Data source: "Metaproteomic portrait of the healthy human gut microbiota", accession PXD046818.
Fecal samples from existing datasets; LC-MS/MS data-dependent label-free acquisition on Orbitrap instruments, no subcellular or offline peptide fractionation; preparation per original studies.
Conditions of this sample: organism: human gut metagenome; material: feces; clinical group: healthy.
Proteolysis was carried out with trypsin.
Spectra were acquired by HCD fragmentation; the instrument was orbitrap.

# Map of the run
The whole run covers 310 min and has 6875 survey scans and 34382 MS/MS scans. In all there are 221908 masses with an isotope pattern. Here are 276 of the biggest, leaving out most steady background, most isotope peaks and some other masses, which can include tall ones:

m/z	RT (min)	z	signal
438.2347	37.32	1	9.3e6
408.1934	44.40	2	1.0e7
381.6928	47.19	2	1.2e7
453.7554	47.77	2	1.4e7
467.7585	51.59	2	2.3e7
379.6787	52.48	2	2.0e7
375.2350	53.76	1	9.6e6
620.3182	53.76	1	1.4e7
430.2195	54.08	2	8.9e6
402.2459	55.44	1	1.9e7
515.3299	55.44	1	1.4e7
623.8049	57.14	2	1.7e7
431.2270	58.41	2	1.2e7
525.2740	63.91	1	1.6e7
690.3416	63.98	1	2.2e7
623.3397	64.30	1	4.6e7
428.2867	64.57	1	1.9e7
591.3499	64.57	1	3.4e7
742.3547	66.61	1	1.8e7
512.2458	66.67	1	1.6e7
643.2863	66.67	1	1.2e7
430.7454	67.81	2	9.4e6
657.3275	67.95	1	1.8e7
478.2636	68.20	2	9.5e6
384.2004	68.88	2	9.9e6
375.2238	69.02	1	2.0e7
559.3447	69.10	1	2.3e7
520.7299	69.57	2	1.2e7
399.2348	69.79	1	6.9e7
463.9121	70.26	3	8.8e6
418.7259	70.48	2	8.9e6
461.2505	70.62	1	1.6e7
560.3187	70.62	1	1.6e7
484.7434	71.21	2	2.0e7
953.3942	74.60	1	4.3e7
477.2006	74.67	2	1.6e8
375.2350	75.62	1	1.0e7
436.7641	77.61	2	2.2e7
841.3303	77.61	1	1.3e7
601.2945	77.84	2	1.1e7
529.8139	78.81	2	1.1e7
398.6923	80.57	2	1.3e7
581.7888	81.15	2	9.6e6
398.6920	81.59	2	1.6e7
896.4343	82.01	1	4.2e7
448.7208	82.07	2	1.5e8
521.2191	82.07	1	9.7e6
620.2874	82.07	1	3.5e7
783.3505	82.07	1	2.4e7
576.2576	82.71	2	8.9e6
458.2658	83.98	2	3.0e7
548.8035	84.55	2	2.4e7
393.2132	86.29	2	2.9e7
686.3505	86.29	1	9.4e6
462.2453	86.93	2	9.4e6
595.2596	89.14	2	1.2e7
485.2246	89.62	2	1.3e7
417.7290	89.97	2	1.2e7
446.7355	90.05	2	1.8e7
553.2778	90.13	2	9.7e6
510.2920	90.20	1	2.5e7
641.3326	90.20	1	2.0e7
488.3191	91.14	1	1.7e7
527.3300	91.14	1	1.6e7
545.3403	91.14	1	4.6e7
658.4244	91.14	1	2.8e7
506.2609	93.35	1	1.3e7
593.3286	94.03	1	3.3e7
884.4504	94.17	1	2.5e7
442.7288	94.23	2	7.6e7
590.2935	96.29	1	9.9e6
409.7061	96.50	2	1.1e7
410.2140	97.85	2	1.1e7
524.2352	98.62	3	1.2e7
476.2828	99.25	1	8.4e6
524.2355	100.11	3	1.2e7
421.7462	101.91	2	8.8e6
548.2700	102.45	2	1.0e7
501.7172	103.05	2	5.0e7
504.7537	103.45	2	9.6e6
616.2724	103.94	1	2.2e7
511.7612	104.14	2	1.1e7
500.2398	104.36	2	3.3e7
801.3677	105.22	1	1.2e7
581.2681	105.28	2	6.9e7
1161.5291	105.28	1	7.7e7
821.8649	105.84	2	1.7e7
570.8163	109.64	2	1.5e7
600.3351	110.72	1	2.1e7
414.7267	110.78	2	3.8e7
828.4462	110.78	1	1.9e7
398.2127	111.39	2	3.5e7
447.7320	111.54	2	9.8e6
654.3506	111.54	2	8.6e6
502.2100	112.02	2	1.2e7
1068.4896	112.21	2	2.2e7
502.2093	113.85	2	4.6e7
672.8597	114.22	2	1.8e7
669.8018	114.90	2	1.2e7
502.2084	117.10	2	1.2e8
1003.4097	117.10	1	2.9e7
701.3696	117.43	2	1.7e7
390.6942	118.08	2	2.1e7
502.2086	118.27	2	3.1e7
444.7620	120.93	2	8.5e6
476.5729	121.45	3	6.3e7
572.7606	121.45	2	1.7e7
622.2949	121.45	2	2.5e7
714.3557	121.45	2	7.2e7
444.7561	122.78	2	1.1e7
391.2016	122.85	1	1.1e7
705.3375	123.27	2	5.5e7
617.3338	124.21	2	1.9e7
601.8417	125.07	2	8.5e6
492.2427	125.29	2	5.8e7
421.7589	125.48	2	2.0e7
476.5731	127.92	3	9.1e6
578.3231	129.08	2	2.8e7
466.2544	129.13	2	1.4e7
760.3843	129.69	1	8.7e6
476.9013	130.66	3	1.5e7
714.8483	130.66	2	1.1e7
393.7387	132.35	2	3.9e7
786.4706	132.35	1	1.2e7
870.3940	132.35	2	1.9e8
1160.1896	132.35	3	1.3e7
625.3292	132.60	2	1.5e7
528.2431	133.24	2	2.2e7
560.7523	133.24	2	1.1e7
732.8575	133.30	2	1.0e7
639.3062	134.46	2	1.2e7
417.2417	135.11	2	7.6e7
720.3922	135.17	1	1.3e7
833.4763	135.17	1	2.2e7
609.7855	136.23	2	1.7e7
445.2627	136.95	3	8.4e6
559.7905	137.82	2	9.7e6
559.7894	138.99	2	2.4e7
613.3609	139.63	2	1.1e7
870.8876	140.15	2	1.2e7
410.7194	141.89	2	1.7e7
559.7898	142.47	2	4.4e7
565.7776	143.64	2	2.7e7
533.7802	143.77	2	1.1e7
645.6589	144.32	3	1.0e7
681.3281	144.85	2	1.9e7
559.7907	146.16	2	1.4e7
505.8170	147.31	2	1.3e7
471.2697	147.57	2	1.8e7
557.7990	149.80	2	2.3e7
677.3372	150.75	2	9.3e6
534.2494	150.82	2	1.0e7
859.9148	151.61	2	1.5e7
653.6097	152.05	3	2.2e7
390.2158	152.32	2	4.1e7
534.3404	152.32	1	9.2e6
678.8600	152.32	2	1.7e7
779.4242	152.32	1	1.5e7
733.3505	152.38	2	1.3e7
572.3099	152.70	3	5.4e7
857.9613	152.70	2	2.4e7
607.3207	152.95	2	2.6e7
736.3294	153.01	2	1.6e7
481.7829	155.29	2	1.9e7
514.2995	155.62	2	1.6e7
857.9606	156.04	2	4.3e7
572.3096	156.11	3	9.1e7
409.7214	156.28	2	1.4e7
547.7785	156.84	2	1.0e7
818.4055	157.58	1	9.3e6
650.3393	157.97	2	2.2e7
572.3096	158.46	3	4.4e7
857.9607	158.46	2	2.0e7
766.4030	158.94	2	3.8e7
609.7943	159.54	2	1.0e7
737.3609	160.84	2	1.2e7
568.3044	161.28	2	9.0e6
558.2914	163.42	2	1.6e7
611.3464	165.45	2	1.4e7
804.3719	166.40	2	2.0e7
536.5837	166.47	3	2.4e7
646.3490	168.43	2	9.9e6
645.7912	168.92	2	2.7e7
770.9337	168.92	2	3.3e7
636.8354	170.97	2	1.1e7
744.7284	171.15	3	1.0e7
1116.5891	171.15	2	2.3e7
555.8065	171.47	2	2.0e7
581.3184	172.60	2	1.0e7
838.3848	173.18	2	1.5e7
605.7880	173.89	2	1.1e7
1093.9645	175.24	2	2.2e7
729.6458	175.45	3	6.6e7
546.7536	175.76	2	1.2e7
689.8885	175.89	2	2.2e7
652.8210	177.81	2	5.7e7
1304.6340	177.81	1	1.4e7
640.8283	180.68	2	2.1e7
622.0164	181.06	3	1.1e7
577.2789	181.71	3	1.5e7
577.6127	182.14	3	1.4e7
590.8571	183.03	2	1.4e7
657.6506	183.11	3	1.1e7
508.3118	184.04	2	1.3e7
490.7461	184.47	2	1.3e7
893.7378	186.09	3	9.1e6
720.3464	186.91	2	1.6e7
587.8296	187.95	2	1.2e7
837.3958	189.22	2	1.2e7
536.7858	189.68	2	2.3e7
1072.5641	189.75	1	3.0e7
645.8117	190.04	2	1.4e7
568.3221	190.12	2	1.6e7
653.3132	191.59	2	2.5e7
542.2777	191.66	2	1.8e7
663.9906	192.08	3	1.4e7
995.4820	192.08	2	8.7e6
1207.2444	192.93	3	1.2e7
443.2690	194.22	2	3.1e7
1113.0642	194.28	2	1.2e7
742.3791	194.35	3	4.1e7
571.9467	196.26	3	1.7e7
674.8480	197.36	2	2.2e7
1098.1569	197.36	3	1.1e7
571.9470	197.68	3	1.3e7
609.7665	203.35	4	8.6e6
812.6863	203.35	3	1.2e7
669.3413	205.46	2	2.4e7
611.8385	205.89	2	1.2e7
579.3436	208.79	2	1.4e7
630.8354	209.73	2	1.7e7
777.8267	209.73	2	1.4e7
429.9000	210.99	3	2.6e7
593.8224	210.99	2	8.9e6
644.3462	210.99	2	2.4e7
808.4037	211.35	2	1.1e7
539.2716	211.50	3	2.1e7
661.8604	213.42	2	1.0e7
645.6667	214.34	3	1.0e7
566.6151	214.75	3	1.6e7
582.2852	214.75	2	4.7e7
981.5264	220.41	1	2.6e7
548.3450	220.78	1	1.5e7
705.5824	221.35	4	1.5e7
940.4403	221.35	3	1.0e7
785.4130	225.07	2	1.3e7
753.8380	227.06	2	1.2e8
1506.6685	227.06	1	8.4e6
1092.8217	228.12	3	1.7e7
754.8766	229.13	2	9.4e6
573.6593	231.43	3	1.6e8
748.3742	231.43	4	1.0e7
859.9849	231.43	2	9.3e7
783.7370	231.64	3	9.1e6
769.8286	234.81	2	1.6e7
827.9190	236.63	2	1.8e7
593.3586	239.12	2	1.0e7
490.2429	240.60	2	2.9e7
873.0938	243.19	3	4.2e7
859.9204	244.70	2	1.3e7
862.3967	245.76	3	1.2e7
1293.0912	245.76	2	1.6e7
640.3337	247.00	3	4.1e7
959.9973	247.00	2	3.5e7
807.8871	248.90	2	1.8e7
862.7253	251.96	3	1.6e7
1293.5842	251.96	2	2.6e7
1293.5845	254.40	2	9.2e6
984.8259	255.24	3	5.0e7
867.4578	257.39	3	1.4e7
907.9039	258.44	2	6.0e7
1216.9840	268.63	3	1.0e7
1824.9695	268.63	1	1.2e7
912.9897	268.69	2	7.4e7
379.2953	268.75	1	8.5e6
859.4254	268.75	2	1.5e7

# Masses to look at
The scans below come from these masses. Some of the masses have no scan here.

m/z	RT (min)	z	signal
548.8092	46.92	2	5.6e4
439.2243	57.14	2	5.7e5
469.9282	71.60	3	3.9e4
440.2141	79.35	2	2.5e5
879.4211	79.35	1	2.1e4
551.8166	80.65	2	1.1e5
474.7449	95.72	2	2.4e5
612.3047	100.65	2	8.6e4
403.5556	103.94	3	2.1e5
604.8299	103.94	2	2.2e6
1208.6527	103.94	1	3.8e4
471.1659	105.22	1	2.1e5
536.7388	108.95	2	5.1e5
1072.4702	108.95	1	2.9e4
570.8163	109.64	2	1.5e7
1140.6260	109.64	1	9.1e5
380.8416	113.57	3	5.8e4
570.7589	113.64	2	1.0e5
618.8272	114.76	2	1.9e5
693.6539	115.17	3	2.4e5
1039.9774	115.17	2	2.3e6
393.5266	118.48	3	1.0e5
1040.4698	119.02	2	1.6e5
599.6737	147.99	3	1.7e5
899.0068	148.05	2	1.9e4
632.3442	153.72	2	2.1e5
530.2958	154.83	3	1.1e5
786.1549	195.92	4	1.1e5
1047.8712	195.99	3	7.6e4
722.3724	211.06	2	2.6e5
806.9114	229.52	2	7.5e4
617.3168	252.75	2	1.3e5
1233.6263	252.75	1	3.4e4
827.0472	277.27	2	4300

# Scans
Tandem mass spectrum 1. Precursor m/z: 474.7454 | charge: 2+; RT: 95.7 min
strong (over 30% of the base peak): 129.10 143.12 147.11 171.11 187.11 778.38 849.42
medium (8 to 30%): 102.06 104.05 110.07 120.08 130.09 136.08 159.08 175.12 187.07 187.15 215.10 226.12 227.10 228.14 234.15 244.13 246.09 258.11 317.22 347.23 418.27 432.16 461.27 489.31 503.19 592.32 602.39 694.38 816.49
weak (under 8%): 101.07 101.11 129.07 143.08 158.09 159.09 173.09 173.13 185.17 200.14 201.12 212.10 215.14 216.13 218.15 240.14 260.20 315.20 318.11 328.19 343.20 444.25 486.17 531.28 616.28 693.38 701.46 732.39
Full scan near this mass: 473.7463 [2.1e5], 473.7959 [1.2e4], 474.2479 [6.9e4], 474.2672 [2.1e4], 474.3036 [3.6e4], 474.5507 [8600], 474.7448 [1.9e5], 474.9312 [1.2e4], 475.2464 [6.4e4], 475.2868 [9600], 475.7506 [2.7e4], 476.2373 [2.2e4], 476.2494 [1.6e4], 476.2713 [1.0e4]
Annotated peaks: y_1-H2O = 129.10, a_2 = 143.12, y_1 = 147.11, b_2 = 171.11, y_7 = 778.38, y_8 = 849.42, y_1-NH3 = 130.09, y_2 = 234.15, y_4 = 461.27, y_3 = 347.23, imm. E = 102.06, y_5 = 592.32, int AGE = 258.11, b_3 = 228.14, imm. M = 104.05, int GEMN = 432.16, a_3 = 200.14, imm. K = 101.11, int GEM = 318.11, y_4-NH3 = 444.25, y_2-H2O = 216.13
Sequence: VAGEMNLSK
Confidence: very high

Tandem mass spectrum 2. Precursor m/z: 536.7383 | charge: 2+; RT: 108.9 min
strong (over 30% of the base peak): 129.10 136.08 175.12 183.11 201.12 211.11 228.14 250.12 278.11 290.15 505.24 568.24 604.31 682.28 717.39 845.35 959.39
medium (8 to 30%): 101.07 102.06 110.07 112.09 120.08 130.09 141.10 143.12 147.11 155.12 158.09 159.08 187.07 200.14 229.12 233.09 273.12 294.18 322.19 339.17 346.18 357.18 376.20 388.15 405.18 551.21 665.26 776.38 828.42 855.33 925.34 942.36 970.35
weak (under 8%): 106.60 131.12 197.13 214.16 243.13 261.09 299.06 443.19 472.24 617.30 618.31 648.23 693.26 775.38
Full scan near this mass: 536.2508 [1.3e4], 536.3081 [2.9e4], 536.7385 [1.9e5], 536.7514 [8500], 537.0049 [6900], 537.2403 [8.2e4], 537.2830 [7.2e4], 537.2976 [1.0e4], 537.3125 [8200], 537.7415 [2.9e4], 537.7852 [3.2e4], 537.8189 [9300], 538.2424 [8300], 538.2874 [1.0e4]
Annotated peaks: y_2 = 290.15, imm. Y = 136.08, y_6 = 845.35, y_7 = 959.39, y_1 = 175.12, y_5 = 682.28, b_2 = 228.14, y_4 = 568.24, b_2-NH3 = 211.11, int NY-CO = 250.12, b_4 = 505.24, int NY = 278.11, y_7-NH3 = 942.36, a_2 = 200.14, y_3 = 405.18, y_5-NH3 = 665.26, y_1-NH3 = 158.09, y_2-NH3 = 273.12, y_3-NH3 = 388.15, imm. R-NH3 = 112.09, y_4-NH3 = 551.21
Sequence: LNYNYN[+0.9840]DR
Confidence: very high

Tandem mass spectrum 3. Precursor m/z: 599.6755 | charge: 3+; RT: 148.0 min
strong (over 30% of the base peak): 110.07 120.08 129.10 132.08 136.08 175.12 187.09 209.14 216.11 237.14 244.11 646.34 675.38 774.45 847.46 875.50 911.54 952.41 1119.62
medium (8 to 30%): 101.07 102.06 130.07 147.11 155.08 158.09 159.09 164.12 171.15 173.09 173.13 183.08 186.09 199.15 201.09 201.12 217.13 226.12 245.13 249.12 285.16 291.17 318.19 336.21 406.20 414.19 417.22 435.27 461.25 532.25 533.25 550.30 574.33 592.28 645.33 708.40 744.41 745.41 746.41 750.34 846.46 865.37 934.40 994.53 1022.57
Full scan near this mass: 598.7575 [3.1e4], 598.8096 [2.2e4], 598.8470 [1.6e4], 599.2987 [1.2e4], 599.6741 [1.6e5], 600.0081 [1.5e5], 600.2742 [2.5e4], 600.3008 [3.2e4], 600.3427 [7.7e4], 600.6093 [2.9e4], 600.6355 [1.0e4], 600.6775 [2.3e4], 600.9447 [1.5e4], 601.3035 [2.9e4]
Annotated peaks: imm. H = 110.07, a_2 = 209.14, imm. F = 120.08, y_10 = 1119.62, b_2 = 237.14, y_6 = 675.38, y_8 = 875.50, y_7 = 774.45, y_1 = 175.12, y_9 = 1022.57, b_3 = 336.21, int PF-CO = 217.13, y_5 = 574.33, int TV-CO = 173.13, y_4 = 461.25, int VV-CO = 171.15, int VV = 199.15, y_1-NH3 = 158.09, b_3-H2O = 318.19, b_5 = 550.30, int TV = 201.12, b_4 = 435.27, int PF = 245.13, imm. Q = 101.07, int FT = 249.12
Sequence: HVVVDKPFTVTLSQAR
Confidence: very high

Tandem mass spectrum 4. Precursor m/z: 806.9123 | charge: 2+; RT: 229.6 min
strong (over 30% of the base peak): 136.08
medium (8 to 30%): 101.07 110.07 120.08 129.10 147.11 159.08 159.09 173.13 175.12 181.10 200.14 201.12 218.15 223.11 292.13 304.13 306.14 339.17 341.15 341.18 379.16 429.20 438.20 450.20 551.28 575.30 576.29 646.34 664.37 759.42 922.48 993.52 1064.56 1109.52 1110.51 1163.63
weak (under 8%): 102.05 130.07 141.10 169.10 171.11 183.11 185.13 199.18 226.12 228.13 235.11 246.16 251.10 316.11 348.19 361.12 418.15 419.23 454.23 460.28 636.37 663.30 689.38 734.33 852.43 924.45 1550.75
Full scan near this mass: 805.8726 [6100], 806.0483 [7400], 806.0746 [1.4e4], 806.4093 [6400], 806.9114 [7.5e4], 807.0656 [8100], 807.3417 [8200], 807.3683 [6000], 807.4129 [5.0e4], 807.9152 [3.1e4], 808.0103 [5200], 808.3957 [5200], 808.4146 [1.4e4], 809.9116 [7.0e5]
Annotated peaks: imm. Y = 136.08, y_1-H2O = 129.10, y_10 = 1064.56, b_3-H2O = 304.13, imm. Q = 101.07, y_2-NH3 = 201.12, b_4 = 450.20, y_1 = 147.11, y_9 = 993.52, y_6 = 646.34, int AAY = 306.14, y_8 = 922.48, y_2 = 218.15, y_11 = 1163.63, b_2 = 159.08, y_7 = 759.42, y_5 = 575.30, int LADE = 429.20, int SYQ = 379.16, y_2-H2O = 200.14, int AAYL = 419.23, int ADE = 316.11, y_4 = 460.28, int AYL = 348.19, imm. E = 102.05
Sequence: ASYQVAAYLADEIAK
Confidence: very high

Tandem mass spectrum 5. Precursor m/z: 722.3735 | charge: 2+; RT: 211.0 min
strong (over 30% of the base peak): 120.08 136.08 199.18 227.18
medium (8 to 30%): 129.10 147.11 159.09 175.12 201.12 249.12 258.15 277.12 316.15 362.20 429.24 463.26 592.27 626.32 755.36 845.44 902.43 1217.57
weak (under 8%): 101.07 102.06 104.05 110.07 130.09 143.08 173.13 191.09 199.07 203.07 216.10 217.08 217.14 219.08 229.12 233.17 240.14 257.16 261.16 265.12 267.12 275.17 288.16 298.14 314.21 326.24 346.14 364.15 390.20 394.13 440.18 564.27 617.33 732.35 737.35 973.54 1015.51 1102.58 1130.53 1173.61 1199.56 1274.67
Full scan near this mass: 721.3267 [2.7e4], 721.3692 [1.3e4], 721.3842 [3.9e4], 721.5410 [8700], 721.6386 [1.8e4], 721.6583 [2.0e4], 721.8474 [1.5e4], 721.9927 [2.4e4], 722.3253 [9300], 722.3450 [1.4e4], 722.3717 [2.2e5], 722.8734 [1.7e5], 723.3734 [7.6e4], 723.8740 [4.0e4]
Annotated peaks: a_2 = 199.18, imm. F = 120.08, b_2 = 227.18, imm. Y = 136.08, int ISD = 316.15, y_1-H2O = 129.10, y_10 = 1217.57, int FE-CO = 249.12, int FE = 277.12, y_3 = 362.20, y_4 = 463.26, y_7 = 902.43, y_5 = 626.32, y_6 = 755.36, b_4 = 429.24, y_1 = 147.11, y_2-NH3 = 258.15, int IS = 201.12, imm. E = 102.06, y_2 = 275.17, int YT = 265.12, int ISD-H2O = 298.14, int FEY = 440.18, y_8 = 1015.51, imm. Q = 101.07, int SQ = 216.10, int IS-CO = 173.13, int IFE = 390.20, y_2-H2O = 257.16, y_1-NH3 = 130.09, int SD = 203.07, int IF = 261.16, y_10-H2O = 1199.56, int IF-CO = 233.17, b_3 = 314.21, y_6-H2O = 737.35, int DI = 229.12
Sequence: IISDIFEYTSQK
Confidence: very high

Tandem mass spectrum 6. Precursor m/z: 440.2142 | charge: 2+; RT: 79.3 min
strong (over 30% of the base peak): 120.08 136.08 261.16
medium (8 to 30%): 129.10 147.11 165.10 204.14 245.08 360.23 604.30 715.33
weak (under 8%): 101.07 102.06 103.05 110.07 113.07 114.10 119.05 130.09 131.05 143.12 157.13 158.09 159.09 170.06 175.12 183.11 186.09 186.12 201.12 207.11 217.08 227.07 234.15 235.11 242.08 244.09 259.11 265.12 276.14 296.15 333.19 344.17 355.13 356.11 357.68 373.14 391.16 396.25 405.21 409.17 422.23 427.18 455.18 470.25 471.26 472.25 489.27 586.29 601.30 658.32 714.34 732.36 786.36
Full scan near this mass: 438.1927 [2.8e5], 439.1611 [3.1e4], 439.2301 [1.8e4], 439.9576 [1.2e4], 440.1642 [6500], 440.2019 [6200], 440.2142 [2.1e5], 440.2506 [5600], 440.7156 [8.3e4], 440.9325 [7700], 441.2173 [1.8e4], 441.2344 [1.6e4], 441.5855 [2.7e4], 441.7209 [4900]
Annotated peaks: imm. F = 120.08, y_3 = 261.16, y_6 = 604.30, y_7-NH3 = 715.33, y_1-H2O = 129.10, y_4 = 360.23, y_2 = 204.14, y_1 = 147.11, int DE = 245.08, y_7 = 732.36, y_5 = 489.27, y_1-NH3 = 130.09, int QDE = 373.14, y_5-H2O = 471.26, imm. E = 102.06, int QD = 244.09, b_2 = 276.14, b_2-NH3 = 259.11, int DE-CO = 217.08, y_7-H2O++ = 357.68, y_7-H2O = 714.34, imm. Q = 101.07, y_2-H2O = 186.12, int DE-H2O = 227.07, b_3 = 391.16, int QDE-H2O = 355.13, y_6-H2O = 586.29
Sequence: FQDEVGGK
Confidence: very high

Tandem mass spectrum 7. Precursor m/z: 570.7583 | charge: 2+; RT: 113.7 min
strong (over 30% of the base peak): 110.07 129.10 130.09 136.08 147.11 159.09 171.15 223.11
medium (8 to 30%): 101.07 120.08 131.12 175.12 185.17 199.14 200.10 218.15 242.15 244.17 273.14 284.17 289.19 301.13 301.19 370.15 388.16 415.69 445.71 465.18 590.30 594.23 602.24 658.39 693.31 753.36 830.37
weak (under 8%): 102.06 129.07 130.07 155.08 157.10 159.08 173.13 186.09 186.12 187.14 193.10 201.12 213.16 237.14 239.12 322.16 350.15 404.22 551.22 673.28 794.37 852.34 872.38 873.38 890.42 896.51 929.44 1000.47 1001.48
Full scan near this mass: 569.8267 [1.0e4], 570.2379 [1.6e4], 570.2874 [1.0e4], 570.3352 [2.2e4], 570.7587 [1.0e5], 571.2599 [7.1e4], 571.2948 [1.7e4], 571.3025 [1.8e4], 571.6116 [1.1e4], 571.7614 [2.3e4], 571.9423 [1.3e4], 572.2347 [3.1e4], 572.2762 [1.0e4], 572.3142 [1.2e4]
Annotated peaks: imm. H = 110.07, imm. Y = 136.08, y_1-H2O = 129.10, y_1 = 147.11, imm. W = 159.09, y_1-NH3 = 130.09, a_2 = 223.11, b_3 = 388.16, int YH = 301.13, y_6 = 753.36, y_2 = 218.15, int YH-CO = 273.14, b_3-H2O = 370.15, y_3 = 289.19, y_5 = 590.30, y_7++ = 445.71, int HYWD = 602.24, int YWD = 465.18, b_6 = 852.34, b_4 = 551.22, y_4 = 404.22, y_7 = 890.42, y_2-NH3 = 201.12, int YW-CO = 322.16, int YW = 350.15
Sequence: SYHYWDAAK
Confidence: very high

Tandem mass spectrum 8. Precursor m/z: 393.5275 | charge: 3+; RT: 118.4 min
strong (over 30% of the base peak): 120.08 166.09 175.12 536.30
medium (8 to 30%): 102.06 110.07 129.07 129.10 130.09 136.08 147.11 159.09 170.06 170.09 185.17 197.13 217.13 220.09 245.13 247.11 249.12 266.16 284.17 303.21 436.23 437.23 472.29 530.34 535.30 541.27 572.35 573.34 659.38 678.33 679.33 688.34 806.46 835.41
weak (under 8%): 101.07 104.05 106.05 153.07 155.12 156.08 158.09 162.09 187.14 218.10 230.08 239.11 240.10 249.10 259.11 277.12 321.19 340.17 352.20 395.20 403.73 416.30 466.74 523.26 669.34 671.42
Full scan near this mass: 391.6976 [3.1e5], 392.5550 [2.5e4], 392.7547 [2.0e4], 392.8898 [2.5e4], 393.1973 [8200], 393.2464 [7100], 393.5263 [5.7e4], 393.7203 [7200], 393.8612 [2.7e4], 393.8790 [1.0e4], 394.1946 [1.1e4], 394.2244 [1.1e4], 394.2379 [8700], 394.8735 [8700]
Annotated peaks: imm. F = 120.08, imm. H = 110.07, y_1-H2O = 129.10, y_2 = 284.17, y_5 = 688.34, y_6 = 835.41, y_1 = 147.11, imm. E = 102.06, b_2 = 247.11, y_1-NH3 = 130.09, y_4 = 541.27, y_2-H2O = 266.16, y_3-NH3 = 395.20, imm. Q = 101.07, y_4-H2O = 523.26, y_7++ = 466.74, imm. M = 104.05
Sequence: VM[+15.9949]PFFEQHK
Confidence: very high

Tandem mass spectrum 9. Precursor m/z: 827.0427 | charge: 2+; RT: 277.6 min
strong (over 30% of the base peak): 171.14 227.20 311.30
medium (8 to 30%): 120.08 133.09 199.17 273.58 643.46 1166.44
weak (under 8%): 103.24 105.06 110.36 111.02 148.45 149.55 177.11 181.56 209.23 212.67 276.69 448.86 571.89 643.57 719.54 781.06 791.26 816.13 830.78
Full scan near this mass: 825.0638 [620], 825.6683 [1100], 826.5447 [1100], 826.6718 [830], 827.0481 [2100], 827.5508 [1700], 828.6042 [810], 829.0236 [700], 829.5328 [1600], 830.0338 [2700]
Annotated peaks: -
Sequence: unidentified

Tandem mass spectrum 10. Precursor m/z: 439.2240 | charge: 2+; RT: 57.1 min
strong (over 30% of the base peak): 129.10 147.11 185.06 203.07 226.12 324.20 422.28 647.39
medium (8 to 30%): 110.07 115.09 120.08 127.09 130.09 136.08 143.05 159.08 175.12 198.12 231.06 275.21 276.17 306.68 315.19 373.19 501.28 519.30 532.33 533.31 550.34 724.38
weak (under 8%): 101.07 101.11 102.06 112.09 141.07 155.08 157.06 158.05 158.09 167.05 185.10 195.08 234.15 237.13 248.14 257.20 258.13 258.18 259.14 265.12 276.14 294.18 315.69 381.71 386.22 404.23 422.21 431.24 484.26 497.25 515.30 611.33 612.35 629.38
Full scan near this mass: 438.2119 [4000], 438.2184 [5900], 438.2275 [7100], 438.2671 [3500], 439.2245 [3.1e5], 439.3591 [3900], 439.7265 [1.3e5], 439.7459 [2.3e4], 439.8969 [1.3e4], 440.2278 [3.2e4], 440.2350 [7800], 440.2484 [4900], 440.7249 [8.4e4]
Annotated peaks: y_5++ = 324.20, y_1-H2O = 129.10, a_2 = 203.07, y_5 = 647.39, int PQ = 226.12, y_3 = 422.28, y_1 = 147.11, y_4 = 550.34, b_2 = 231.06, int FK = 276.17, y_1-NH3 = 130.09, int PQF = 373.19, y_2 = 275.21, y_4-NH3 = 533.31, imm. F = 120.08, int PQ-CO = 198.12, y_4-H2O = 532.33, int PQFK = 501.28, y_5-NH3++ = 315.69, int QF = 276.14, imm. Q = 101.07, int QFK = 404.23, y_6++ = 381.71, y_2-H2O = 257.20, int QF-CO = 248.14, imm. K = 101.11, y_2-NH3 = 258.18
Sequence: DDPQFKK
Confidence: very high

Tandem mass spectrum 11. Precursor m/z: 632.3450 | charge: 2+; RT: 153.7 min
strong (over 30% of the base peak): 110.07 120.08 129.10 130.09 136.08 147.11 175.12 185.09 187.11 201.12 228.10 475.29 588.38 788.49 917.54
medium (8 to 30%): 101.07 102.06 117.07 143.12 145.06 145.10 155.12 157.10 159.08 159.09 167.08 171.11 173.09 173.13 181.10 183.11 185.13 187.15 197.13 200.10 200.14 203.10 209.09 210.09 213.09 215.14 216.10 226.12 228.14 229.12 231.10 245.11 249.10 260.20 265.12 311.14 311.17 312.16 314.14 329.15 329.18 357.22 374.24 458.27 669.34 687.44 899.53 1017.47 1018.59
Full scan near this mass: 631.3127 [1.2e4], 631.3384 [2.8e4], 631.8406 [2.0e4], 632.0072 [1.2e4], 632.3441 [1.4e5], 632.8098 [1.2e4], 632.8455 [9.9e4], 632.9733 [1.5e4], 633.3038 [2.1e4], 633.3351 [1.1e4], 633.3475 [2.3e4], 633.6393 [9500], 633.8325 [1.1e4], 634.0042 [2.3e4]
Annotated peaks: y_1-H2O = 129.10, y_7 = 788.49, y_4 = 475.29, y_5 = 588.38, y_1 = 147.11, y_8 = 917.54, b_3-H2O = 228.10, y_1-NH3 = 130.09, y_6 = 687.44, y_3 = 374.24, b_4-H2O = 329.15, y_2 = 260.20, imm. E = 102.06, int LTN = 329.18, y_9 = 1018.59, b_2 = 145.06, y_3-NH3 = 357.22, y_8-H2O = 899.53, int LTN-H2O = 311.17, a_2 = 117.07, y_4-NH3 = 458.27
Sequence: GSTTETVLTNLK
Confidence: very high

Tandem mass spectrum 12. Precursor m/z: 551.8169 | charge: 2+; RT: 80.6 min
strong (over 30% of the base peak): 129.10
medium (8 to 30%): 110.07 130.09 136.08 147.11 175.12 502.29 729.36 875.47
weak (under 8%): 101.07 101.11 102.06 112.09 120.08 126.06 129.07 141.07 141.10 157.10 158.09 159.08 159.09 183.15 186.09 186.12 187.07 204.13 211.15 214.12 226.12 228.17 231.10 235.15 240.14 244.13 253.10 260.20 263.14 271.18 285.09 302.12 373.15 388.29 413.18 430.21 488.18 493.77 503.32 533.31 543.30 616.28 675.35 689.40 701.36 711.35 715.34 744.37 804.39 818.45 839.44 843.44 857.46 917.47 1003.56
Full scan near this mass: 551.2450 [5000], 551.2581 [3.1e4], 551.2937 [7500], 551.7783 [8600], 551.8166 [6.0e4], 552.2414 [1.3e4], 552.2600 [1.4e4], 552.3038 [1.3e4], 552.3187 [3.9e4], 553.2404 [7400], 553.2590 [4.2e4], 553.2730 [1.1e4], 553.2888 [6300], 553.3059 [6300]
Annotated peaks: y_1-H2O = 129.10, y_7 = 875.47, y_1 = 147.11, y_8++ = 502.29, y_1-NH3 = 130.09, imm. W = 159.09, y_3 = 388.29, y_5 = 689.40, y_2 = 260.20, int GEWD = 488.18, int WDK = 430.21, y_7-H2O = 857.46, y_8 = 1003.56, b_2 = 228.17, y_8-NH3++ = 493.77, imm. E = 102.06, y_4 = 503.32, b_2-NH3 = 211.15, y_6 = 818.45, int GEW = 373.15, imm. K = 101.11, int WDKI = 543.30, b_7 = 843.44, b_6 = 715.34
Sequence: VKGEWDKIK
Confidence: very high

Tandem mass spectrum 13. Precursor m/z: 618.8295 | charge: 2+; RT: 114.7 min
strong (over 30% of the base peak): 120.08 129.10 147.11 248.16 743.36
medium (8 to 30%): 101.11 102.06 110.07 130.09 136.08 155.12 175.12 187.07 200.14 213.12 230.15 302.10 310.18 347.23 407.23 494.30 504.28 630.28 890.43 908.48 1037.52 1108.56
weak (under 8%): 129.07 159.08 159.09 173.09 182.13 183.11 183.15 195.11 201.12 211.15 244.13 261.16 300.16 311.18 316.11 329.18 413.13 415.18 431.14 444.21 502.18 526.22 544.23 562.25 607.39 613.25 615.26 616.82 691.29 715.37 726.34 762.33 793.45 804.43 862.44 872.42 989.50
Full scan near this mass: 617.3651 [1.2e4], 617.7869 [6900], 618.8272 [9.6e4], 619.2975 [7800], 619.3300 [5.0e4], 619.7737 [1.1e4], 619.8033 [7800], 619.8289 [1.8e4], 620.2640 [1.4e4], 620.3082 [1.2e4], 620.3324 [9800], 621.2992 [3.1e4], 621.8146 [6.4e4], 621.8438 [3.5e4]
Annotated peaks: y_1-H2O = 129.10, y_2 = 248.16, imm. F = 120.08, y_1 = 147.11, b_7 = 743.36, b_8 = 890.43, y_1-NH3 = 130.09, y_10 = 1108.56, b_6 = 630.28, y_3 = 347.23, y_4 = 494.30, y_2-H2O = 230.15, y_9 = 1037.52, a_1 = 101.11, int ES[+27.9949]G = 302.10, int GE = 187.07, imm. E = 102.06, y_8 = 908.48, b_2 = 200.14, b_4 = 444.21, int S[+27.9949]GEL = 415.18, a_8 = 862.44, a_7 = 715.37, y_7 = 793.45, int GE-CO = 159.08, int GEL = 300.16, int VT = 201.12, int ES[+27.9949]GE = 431.14, b_2-NH3 = 183.11, y_5 = 607.39, b_3 = 329.18, int AES[+27.9949] = 316.11, b_3-H2O = 311.18, b_7-NH3 = 726.34, b_9 = 989.50, b_2-H2O = 182.13, b_6-NH3 = 613.25, int LF = 261.16, b_8-H2O = 872.42
Sequence: KAES[+27.9949]GELFVTK
Confidence: high

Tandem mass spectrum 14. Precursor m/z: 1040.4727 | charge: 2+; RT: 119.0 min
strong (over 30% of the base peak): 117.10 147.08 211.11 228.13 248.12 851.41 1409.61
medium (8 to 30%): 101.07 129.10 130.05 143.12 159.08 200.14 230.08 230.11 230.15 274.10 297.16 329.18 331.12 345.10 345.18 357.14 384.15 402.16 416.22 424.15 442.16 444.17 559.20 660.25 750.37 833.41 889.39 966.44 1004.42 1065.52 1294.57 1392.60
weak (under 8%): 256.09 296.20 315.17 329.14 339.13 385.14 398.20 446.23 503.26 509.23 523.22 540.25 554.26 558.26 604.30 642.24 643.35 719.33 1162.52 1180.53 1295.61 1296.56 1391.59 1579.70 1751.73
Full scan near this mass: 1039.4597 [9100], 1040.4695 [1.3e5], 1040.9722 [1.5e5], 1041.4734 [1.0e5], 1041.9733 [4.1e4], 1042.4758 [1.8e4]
Annotated peaks: b_2 = 228.13, y_2 = 248.12, y_13 = 1409.61, y_1 = 147.08, y_8 = 851.41, b_2-NH3 = 211.11, int TGDG = 331.12, y_9 = 966.44, int N[+0.9840]N = 230.08, int N[+0.9840]ND = 345.10, y_7 = 750.37, y_2-H2O = 230.11, b_3 = 329.18, int TGD = 274.10, int N[+0.9840]NDV = 444.17, a_2 = 200.14, int TK = 230.15, y_1-NH3 = 130.05, y_12 = 1294.57, int TG = 159.08, int QTGD = 402.16, y_10 = 1065.52, imm. Q = 101.07, y_8-H2O = 833.41, y_11 = 1180.53, y_11-H2O = 1162.52, y_15 = 1579.70, int TGD-H2O = 256.09, b_6-H2O = 540.25, int DTKT = 446.23, y_13-H2O = 1391.59, b_6 = 558.26
Sequence: VQTGDGIN[+0.9840]NDVDTKTDGTTQ
Confidence: high
Not ruled out: VQTGDGINN[+0.9840]DVDTKTDGTTQ (very low)
Localization is not certain.

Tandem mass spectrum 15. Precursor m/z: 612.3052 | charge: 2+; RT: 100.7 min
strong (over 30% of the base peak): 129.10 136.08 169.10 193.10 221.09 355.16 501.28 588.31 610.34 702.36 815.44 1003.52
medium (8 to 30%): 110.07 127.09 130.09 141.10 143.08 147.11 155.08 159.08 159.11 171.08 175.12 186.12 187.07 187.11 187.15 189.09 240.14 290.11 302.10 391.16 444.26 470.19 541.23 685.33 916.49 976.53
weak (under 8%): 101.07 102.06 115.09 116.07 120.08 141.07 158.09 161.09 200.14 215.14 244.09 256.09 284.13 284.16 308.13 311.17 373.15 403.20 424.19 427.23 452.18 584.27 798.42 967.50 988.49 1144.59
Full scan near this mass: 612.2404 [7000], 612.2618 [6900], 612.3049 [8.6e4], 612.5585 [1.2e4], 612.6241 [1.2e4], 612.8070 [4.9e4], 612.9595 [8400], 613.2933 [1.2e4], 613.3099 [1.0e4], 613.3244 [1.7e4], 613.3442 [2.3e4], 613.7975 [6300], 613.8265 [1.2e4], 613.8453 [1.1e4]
Annotated peaks: a_2 = 193.10, y_7 = 702.36, imm. Y = 136.08, y_6 = 588.31, y_10 = 1003.52, y_8 = 815.44, b_2 = 221.09, int PA = 169.10, y_5 = 501.28, y_1 = 175.12, y_9 = 916.49, int PA-CO = 141.10, b_3-H2O = 290.11, int GP = 155.08, int GP-CO = 127.09, y_7-NH3 = 685.33, y_4 = 444.26, int TL-CO = 187.15, int ST-H2O = 171.08, b_4-H2O = 391.16, int ST = 189.09, int ST-CO = 161.09, y_4-NH3 = 427.23, y_8-NH3 = 798.42, b_3 = 308.13, y_1-NH3 = 158.09, int TL = 215.14
Sequence: GYSTLNSGPATR
Confidence: very high

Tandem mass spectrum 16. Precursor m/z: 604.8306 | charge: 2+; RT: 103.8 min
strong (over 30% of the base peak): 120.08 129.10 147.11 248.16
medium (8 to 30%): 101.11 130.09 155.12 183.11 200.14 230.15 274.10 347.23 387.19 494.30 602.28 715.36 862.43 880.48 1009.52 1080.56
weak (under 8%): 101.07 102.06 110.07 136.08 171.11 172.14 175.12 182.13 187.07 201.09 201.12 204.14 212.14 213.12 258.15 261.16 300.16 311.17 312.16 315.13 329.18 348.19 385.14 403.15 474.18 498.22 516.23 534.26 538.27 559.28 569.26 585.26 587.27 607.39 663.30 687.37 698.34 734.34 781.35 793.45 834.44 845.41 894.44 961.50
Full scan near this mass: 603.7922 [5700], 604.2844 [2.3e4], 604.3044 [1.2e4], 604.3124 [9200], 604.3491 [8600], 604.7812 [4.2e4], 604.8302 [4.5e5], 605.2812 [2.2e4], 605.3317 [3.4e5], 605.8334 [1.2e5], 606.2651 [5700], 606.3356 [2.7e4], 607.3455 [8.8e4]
Compared with scan 13, this peptide measures about 28.00 Da lighter. The peaks in common include that scan's b_2, b_3, y_1, y_2, y_3, y_4, y_5 and y_7. Shifted by that mass: that scan's b_6 to 602.28, b_7 to 715.36, b_8 to 862.43, b_9 to 961.50, y_8 to 880.48.
Annotated peaks: y_1-H2O = 129.10, y_2 = 248.16, imm. F = 120.08, y_1 = 147.11, b_7 = 715.36, b_8 = 862.43, y_1-NH3 = 130.09, b_6 = 602.28, y_10 = 1080.56, y_3 = 347.23, y_4 = 494.30, y_9 = 1009.52, a_1 = 101.11, int ESG = 274.10, y_2-H2O = 230.15, y_8 = 880.48, b_2-NH3 = 183.11, int SGEL = 387.19, b_2 = 200.14, int GEL = 300.16, int ESGE = 403.15, b_3 = 329.18, a_8 = 834.44, a_7 = 687.37, b_2-H2O = 182.13, b_3-H2O = 311.17, b_9 = 961.50, y_7 = 793.45, y_5 = 607.39, b_7-NH3 = 698.34, int AE = 201.09, int LF = 261.16, int VT = 201.12, imm. E = 102.06, a_2 = 172.14, b_6-NH3 = 585.26, b_8-NH3 = 845.41, b_3-NH3 = 312.16, int FVT = 348.19
Sequence: KAESGELFVTK
Confidence: very high
Apparently also in the isolation window: ADQINEAYER, charge 2, m/z 604.78; its peaks: y_1 = 175.12, b_2 = 187.07, b_3 = 315.13, y_4 = 538.27, y_6 = 781.35, y_7 = 894.44

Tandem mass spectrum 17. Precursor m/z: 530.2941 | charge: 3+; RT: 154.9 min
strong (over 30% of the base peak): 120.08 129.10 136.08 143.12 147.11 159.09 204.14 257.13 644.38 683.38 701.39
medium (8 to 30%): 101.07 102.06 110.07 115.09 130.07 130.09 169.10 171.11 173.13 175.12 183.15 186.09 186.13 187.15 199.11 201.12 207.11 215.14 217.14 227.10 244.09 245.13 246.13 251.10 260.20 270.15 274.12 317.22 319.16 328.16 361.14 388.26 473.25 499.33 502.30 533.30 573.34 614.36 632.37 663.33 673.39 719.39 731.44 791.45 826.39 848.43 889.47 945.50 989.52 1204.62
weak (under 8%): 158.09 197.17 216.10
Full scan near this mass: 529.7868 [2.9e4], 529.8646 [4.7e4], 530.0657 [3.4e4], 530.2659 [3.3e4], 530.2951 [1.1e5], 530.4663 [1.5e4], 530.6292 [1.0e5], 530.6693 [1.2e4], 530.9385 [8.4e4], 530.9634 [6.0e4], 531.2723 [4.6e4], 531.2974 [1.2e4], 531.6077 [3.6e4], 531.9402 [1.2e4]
Annotated peaks: y_1-H2O = 129.10, b_7 = 701.39, y_7 = 644.38, y_2 = 204.14, imm. F = 120.08, int AAN = 257.13, y_1 = 147.11, b_7-H2O = 683.38, y_6 = 573.34, y_8 = 791.45, int AANA = 328.16, b_6 = 614.36, y_3 = 317.22, y_1-NH3 = 130.09, y_5 = 502.30, y_4 = 388.26, b_9 = 945.50, a_7 = 673.39, y_2-H2O = 186.13, int TGDS = 361.14, b_5 = 499.33
Sequence: KVLTGDSPFAANALGK
Confidence: very high

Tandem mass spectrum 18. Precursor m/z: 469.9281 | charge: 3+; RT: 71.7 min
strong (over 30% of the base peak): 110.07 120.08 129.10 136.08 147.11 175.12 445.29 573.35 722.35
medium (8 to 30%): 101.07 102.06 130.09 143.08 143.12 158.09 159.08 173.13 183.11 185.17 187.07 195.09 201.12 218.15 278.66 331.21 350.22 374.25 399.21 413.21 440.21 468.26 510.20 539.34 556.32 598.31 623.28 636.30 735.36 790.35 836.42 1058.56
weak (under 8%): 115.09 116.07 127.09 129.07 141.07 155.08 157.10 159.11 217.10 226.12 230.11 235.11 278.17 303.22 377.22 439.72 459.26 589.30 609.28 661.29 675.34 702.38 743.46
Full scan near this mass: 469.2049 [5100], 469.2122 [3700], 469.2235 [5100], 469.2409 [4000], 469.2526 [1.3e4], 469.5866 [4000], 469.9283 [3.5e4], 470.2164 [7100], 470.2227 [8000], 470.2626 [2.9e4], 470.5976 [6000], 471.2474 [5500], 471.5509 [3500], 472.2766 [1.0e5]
Annotated peaks: imm. H = 110.07, y_1 = 175.12, y_4 = 445.29, y_5 = 573.35, b_7 = 722.35, imm. Q = 101.07, y_5-NH3 = 556.32, y_3 = 374.25, imm. E = 102.06, y_11++ = 598.31, a_2 = 185.17, y_5-NH3++ = 278.66, y_1-NH3 = 158.09, y_10 = 1058.56, b_3 = 350.22, y_11+++ = 399.21, y_2 = 303.22, y_7 = 743.46
Sequence: LVHGEEGLQAAKR
Confidence: very high

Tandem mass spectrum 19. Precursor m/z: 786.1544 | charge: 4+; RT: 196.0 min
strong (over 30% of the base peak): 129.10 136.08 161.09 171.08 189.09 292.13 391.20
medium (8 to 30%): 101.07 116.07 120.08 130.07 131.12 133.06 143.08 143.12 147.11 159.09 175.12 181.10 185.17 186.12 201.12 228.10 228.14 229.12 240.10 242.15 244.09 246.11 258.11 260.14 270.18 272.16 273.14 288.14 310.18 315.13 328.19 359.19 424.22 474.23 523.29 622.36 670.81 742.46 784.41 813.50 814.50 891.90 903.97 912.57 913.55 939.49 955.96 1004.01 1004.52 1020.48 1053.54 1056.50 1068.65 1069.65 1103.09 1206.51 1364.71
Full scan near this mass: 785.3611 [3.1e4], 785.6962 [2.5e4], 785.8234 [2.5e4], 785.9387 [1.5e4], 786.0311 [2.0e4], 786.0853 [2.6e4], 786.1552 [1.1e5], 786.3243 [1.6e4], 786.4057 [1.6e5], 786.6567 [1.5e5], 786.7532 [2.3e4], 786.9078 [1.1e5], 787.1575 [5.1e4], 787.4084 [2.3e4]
Annotated peaks: imm. Y = 136.08, a_2 = 161.09, y_1-H2O = 129.10, b_2 = 189.09, b_2-H2O = 171.08, int VYQ = 391.20, y_3 = 424.22, b_3-H2O = 258.11, y_2 = 310.18, y_4 = 523.29, y_1 = 147.11, y_20++ = 1053.54, int STG-H2O = 228.10, y_12 = 1364.71, imm. Q = 101.07, y_19++ M+1 = 1004.52, int TGL = 272.16, y_21++ = 1103.09, int GLV = 270.18, y_18++ = 939.49, int STG = 246.11, y_19++ = 1004.01, y_5 = 622.36, y_17++ = 903.97, int STGL = 359.19, int VVE = 328.19
Sequence: TSSTGLVYQVVEAGKGEAPKDSDTVVVNYK
Confidence: high

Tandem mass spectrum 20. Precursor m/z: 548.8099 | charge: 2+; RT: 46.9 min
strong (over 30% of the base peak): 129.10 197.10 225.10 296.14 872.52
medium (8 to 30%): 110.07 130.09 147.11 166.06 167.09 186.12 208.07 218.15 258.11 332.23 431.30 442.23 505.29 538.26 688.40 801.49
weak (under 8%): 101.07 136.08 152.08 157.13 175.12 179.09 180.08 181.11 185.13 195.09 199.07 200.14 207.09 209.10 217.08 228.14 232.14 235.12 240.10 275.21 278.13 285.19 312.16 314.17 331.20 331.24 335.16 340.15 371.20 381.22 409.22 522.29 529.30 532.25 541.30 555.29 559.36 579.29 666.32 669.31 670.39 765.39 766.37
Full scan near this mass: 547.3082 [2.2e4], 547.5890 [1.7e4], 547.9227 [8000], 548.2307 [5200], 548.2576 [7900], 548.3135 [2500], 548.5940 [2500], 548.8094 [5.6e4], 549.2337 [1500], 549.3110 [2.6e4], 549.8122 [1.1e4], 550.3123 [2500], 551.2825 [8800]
Annotated peaks: b_2 = 225.10, y_1-H2O = 129.10, y_8 = 872.52, b_3 = 296.14, a_2 = 197.10, imm. H = 110.07, int GK = 186.12, y_1 = 147.11, y_3 = 332.23, y_7 = 801.49, y_9++ = 505.29, y_6 = 688.40, y_4 = 431.30, y_1-NH3 = 130.09, b_5 = 538.26, int EQ = 258.11, int AIEQ = 442.23, y_2 = 275.21, b_6 = 666.32, int HA = 209.10, b_4 = 409.22, int IEQ = 371.20, b_2-H2O = 207.09, int AI = 185.13, imm. Q = 101.07, b_3-H2O = 278.13, int AIE = 314.17, y_5 = 559.36, int EQ-H2O = 240.10, b_7 = 765.39, int AI-CO = 157.13, a_4 = 381.22, int VGK = 285.19, int HA-CO = 181.11, y_6-H2O = 670.39, int QV = 228.14, int QV-CO = 200.14
Sequence: SHAIEQVGKK
Confidence: very high

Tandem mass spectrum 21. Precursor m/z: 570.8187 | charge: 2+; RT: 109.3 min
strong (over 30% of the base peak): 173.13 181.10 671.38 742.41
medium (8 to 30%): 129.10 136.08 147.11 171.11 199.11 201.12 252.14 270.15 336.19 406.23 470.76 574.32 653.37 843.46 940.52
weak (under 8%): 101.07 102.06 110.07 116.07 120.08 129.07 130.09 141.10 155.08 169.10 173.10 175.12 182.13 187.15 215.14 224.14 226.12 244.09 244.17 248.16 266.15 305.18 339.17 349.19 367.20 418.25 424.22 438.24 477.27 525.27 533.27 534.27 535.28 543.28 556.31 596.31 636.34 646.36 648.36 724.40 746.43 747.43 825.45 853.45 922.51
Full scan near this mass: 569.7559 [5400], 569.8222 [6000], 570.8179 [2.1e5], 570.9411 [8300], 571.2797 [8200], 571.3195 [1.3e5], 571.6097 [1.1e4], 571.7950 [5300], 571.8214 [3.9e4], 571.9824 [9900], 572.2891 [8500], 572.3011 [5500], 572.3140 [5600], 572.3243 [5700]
Annotated peaks: y_7 = 671.38, a_2 = 173.13, y_8 = 742.41, int PT-H2O = 181.10, y_9 = 843.46, int PT-CO = 171.11, y_6 = 574.32, int PTA-H2O = 252.14, int PT = 199.11, y_7++ = 336.19, y_1-H2O = 129.10, y_10 = 940.52, int PTA = 270.15, y_10++ = 470.76, y_7-H2O = 653.37, y_1 = 147.11, y_4 = 406.23, b_2 = 201.12, int PTAP = 367.20, int AP = 169.10, int APP = 266.15, y_1-NH3 = 130.09, int PPATGT = 525.27, int AP-CO = 141.10, y_3 = 305.18, y_8-H2O = 724.40, b_7-H2O = 646.36, y_9-H2O = 825.45, y_5 = 477.27, int PPATG = 424.22, y_6-H2O = 556.31, y_2 = 248.16, y_10-H2O = 922.51
Sequence: SLPTAPPATGTK
Confidence: very high

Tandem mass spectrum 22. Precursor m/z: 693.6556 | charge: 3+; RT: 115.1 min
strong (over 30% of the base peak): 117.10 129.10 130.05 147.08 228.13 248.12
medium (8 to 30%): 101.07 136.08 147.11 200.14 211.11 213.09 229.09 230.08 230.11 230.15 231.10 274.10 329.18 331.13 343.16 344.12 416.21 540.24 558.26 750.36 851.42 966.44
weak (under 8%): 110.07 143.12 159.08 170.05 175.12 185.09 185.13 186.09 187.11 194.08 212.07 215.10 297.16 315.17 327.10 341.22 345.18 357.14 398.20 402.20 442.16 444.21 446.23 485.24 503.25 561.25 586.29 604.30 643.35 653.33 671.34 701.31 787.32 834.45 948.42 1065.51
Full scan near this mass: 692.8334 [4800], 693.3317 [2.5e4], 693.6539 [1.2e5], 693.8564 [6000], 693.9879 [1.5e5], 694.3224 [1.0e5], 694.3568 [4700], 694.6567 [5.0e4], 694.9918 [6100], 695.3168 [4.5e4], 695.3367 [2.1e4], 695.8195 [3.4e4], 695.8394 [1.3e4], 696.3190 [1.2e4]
Relative to scan 14, the neutral mass is about 0.99 Da lighter. Recurring here: that scan's b_3, b_6, y_1, y_2, y_7, y_8, y_9 and y_10.
Annotated peaks: y_1 = 147.08, y_1-NH3 = 130.05, b_2 = 228.13, y_2 = 248.12, y_9 = 966.44, b_2-NH3 = 211.11, imm. Q = 101.07, int TGDG = 331.13, int ND = 230.08, int NND = 344.12, y_2-H2O = 230.11, int NN = 229.09, y_8 = 851.42, b_6 = 558.26, b_6-H2O = 540.24, int GDGI = 343.16, y_2-NH3 = 231.10, a_2 = 200.14, int TK = 230.15, b_3 = 329.18, int TGD = 274.10, y_7 = 750.36, int DV = 215.10, int DV-CO = 187.11, y_10 = 1065.51, int TG = 159.08, int DTKT = 446.23, b_7 = 671.34, b_7-H2O = 653.33, y_9-H2O = 948.42, int DTK = 345.18, int KTDG = 402.20
Sequence: VQTGDGINNDVDTKTDGTTQ
Confidence: very high

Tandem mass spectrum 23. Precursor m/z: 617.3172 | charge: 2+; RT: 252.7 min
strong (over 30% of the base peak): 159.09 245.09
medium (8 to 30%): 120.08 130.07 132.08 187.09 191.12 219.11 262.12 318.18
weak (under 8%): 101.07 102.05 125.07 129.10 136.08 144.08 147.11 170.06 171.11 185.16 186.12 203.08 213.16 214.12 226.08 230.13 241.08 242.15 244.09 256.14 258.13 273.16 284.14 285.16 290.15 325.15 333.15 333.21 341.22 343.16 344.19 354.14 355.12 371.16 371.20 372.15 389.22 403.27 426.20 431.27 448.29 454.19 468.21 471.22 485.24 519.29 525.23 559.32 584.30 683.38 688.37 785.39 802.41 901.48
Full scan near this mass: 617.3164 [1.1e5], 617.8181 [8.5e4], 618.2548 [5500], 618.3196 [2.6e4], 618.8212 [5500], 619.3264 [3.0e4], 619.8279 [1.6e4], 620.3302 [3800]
Annotated peaks: imm. W = 159.09, b_2 = 219.11, b_3 = 318.18, y_2 = 262.12, imm. F = 120.08, a_2 = 191.12, int LQ = 242.15, int QEN = 372.15, int AW = 258.13, b_4 = 431.27, int AW-CO = 230.13, b_6 = 688.37, b_7 = 802.41, int LQEN = 485.24, b_5 = 559.32, int EN = 244.09, int VLQ = 341.22, int QENV = 471.22, int ENV = 343.16, b_8 = 901.48, imm. Q = 101.07, int VL-CO = 185.16, int ENV-H2O = 325.15, int VL = 213.16, imm. E = 102.05, int NV-CO = 186.12, int NV = 214.12, int QEN-H2O = 354.14, b_7-NH3 = 785.39, int AV = 171.11, a_4 = 403.27, y_3 = 333.15, int EN-H2O = 226.08, int NVA = 285.16
Sequence: FAVLQENVAWG
Confidence: very high

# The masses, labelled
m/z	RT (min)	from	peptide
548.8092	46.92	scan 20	SHAIEQVGKK
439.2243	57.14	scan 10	DDPQFKK
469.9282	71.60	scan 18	LVHGEEGLQAAKR
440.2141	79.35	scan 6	FQDEVGGK
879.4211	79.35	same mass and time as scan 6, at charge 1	FQDEVGGK
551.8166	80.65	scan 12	VKGEWDKIK
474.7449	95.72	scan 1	VAGEMNLSK
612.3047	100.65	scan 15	GYSTLNSGPATR
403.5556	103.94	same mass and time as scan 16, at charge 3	KAESGELFVTK
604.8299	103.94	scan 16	KAESGELFVTK
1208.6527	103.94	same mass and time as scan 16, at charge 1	KAESGELFVTK
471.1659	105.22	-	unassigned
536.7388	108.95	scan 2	LNYNYN[+0.9840]DR
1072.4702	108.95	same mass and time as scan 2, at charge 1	LNYNYN[+0.9840]DR
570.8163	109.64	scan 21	SLPTAPPATGTK
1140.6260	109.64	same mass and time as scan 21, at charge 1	SLPTAPPATGTK
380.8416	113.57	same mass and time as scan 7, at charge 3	SYHYWDAAK
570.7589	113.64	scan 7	SYHYWDAAK
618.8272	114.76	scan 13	KAES[+27.9949]GELFVTK
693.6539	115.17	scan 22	VQTGDGINNDVDTKTDGTTQ
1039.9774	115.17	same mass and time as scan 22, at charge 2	VQTGDGINNDVDTKTDGTTQ
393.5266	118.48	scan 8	VM[+15.9949]PFFEQHK
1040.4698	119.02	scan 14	VQTGDGIN[+0.9840]NDVDTKTDGTTQ (site uncertain)
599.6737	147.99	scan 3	HVVVDKPFTVTLSQAR
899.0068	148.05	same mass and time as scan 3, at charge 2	HVVVDKPFTVTLSQAR
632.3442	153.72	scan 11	GSTTETVLTNLK
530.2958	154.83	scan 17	KVLTGDSPFAANALGK
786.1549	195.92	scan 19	TSSTGLVYQVVEAGKGEAPKDSDTVVVNYK
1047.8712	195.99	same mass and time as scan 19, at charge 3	TSSTGLVYQVVEAGKGEAPKDSDTVVVNYK
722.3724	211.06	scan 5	IISDIFEYTSQK
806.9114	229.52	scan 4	ASYQVAAYLADEIAK
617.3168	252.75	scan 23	FAVLQENVAWG
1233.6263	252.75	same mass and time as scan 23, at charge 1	FAVLQENVAWG
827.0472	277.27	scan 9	unassigned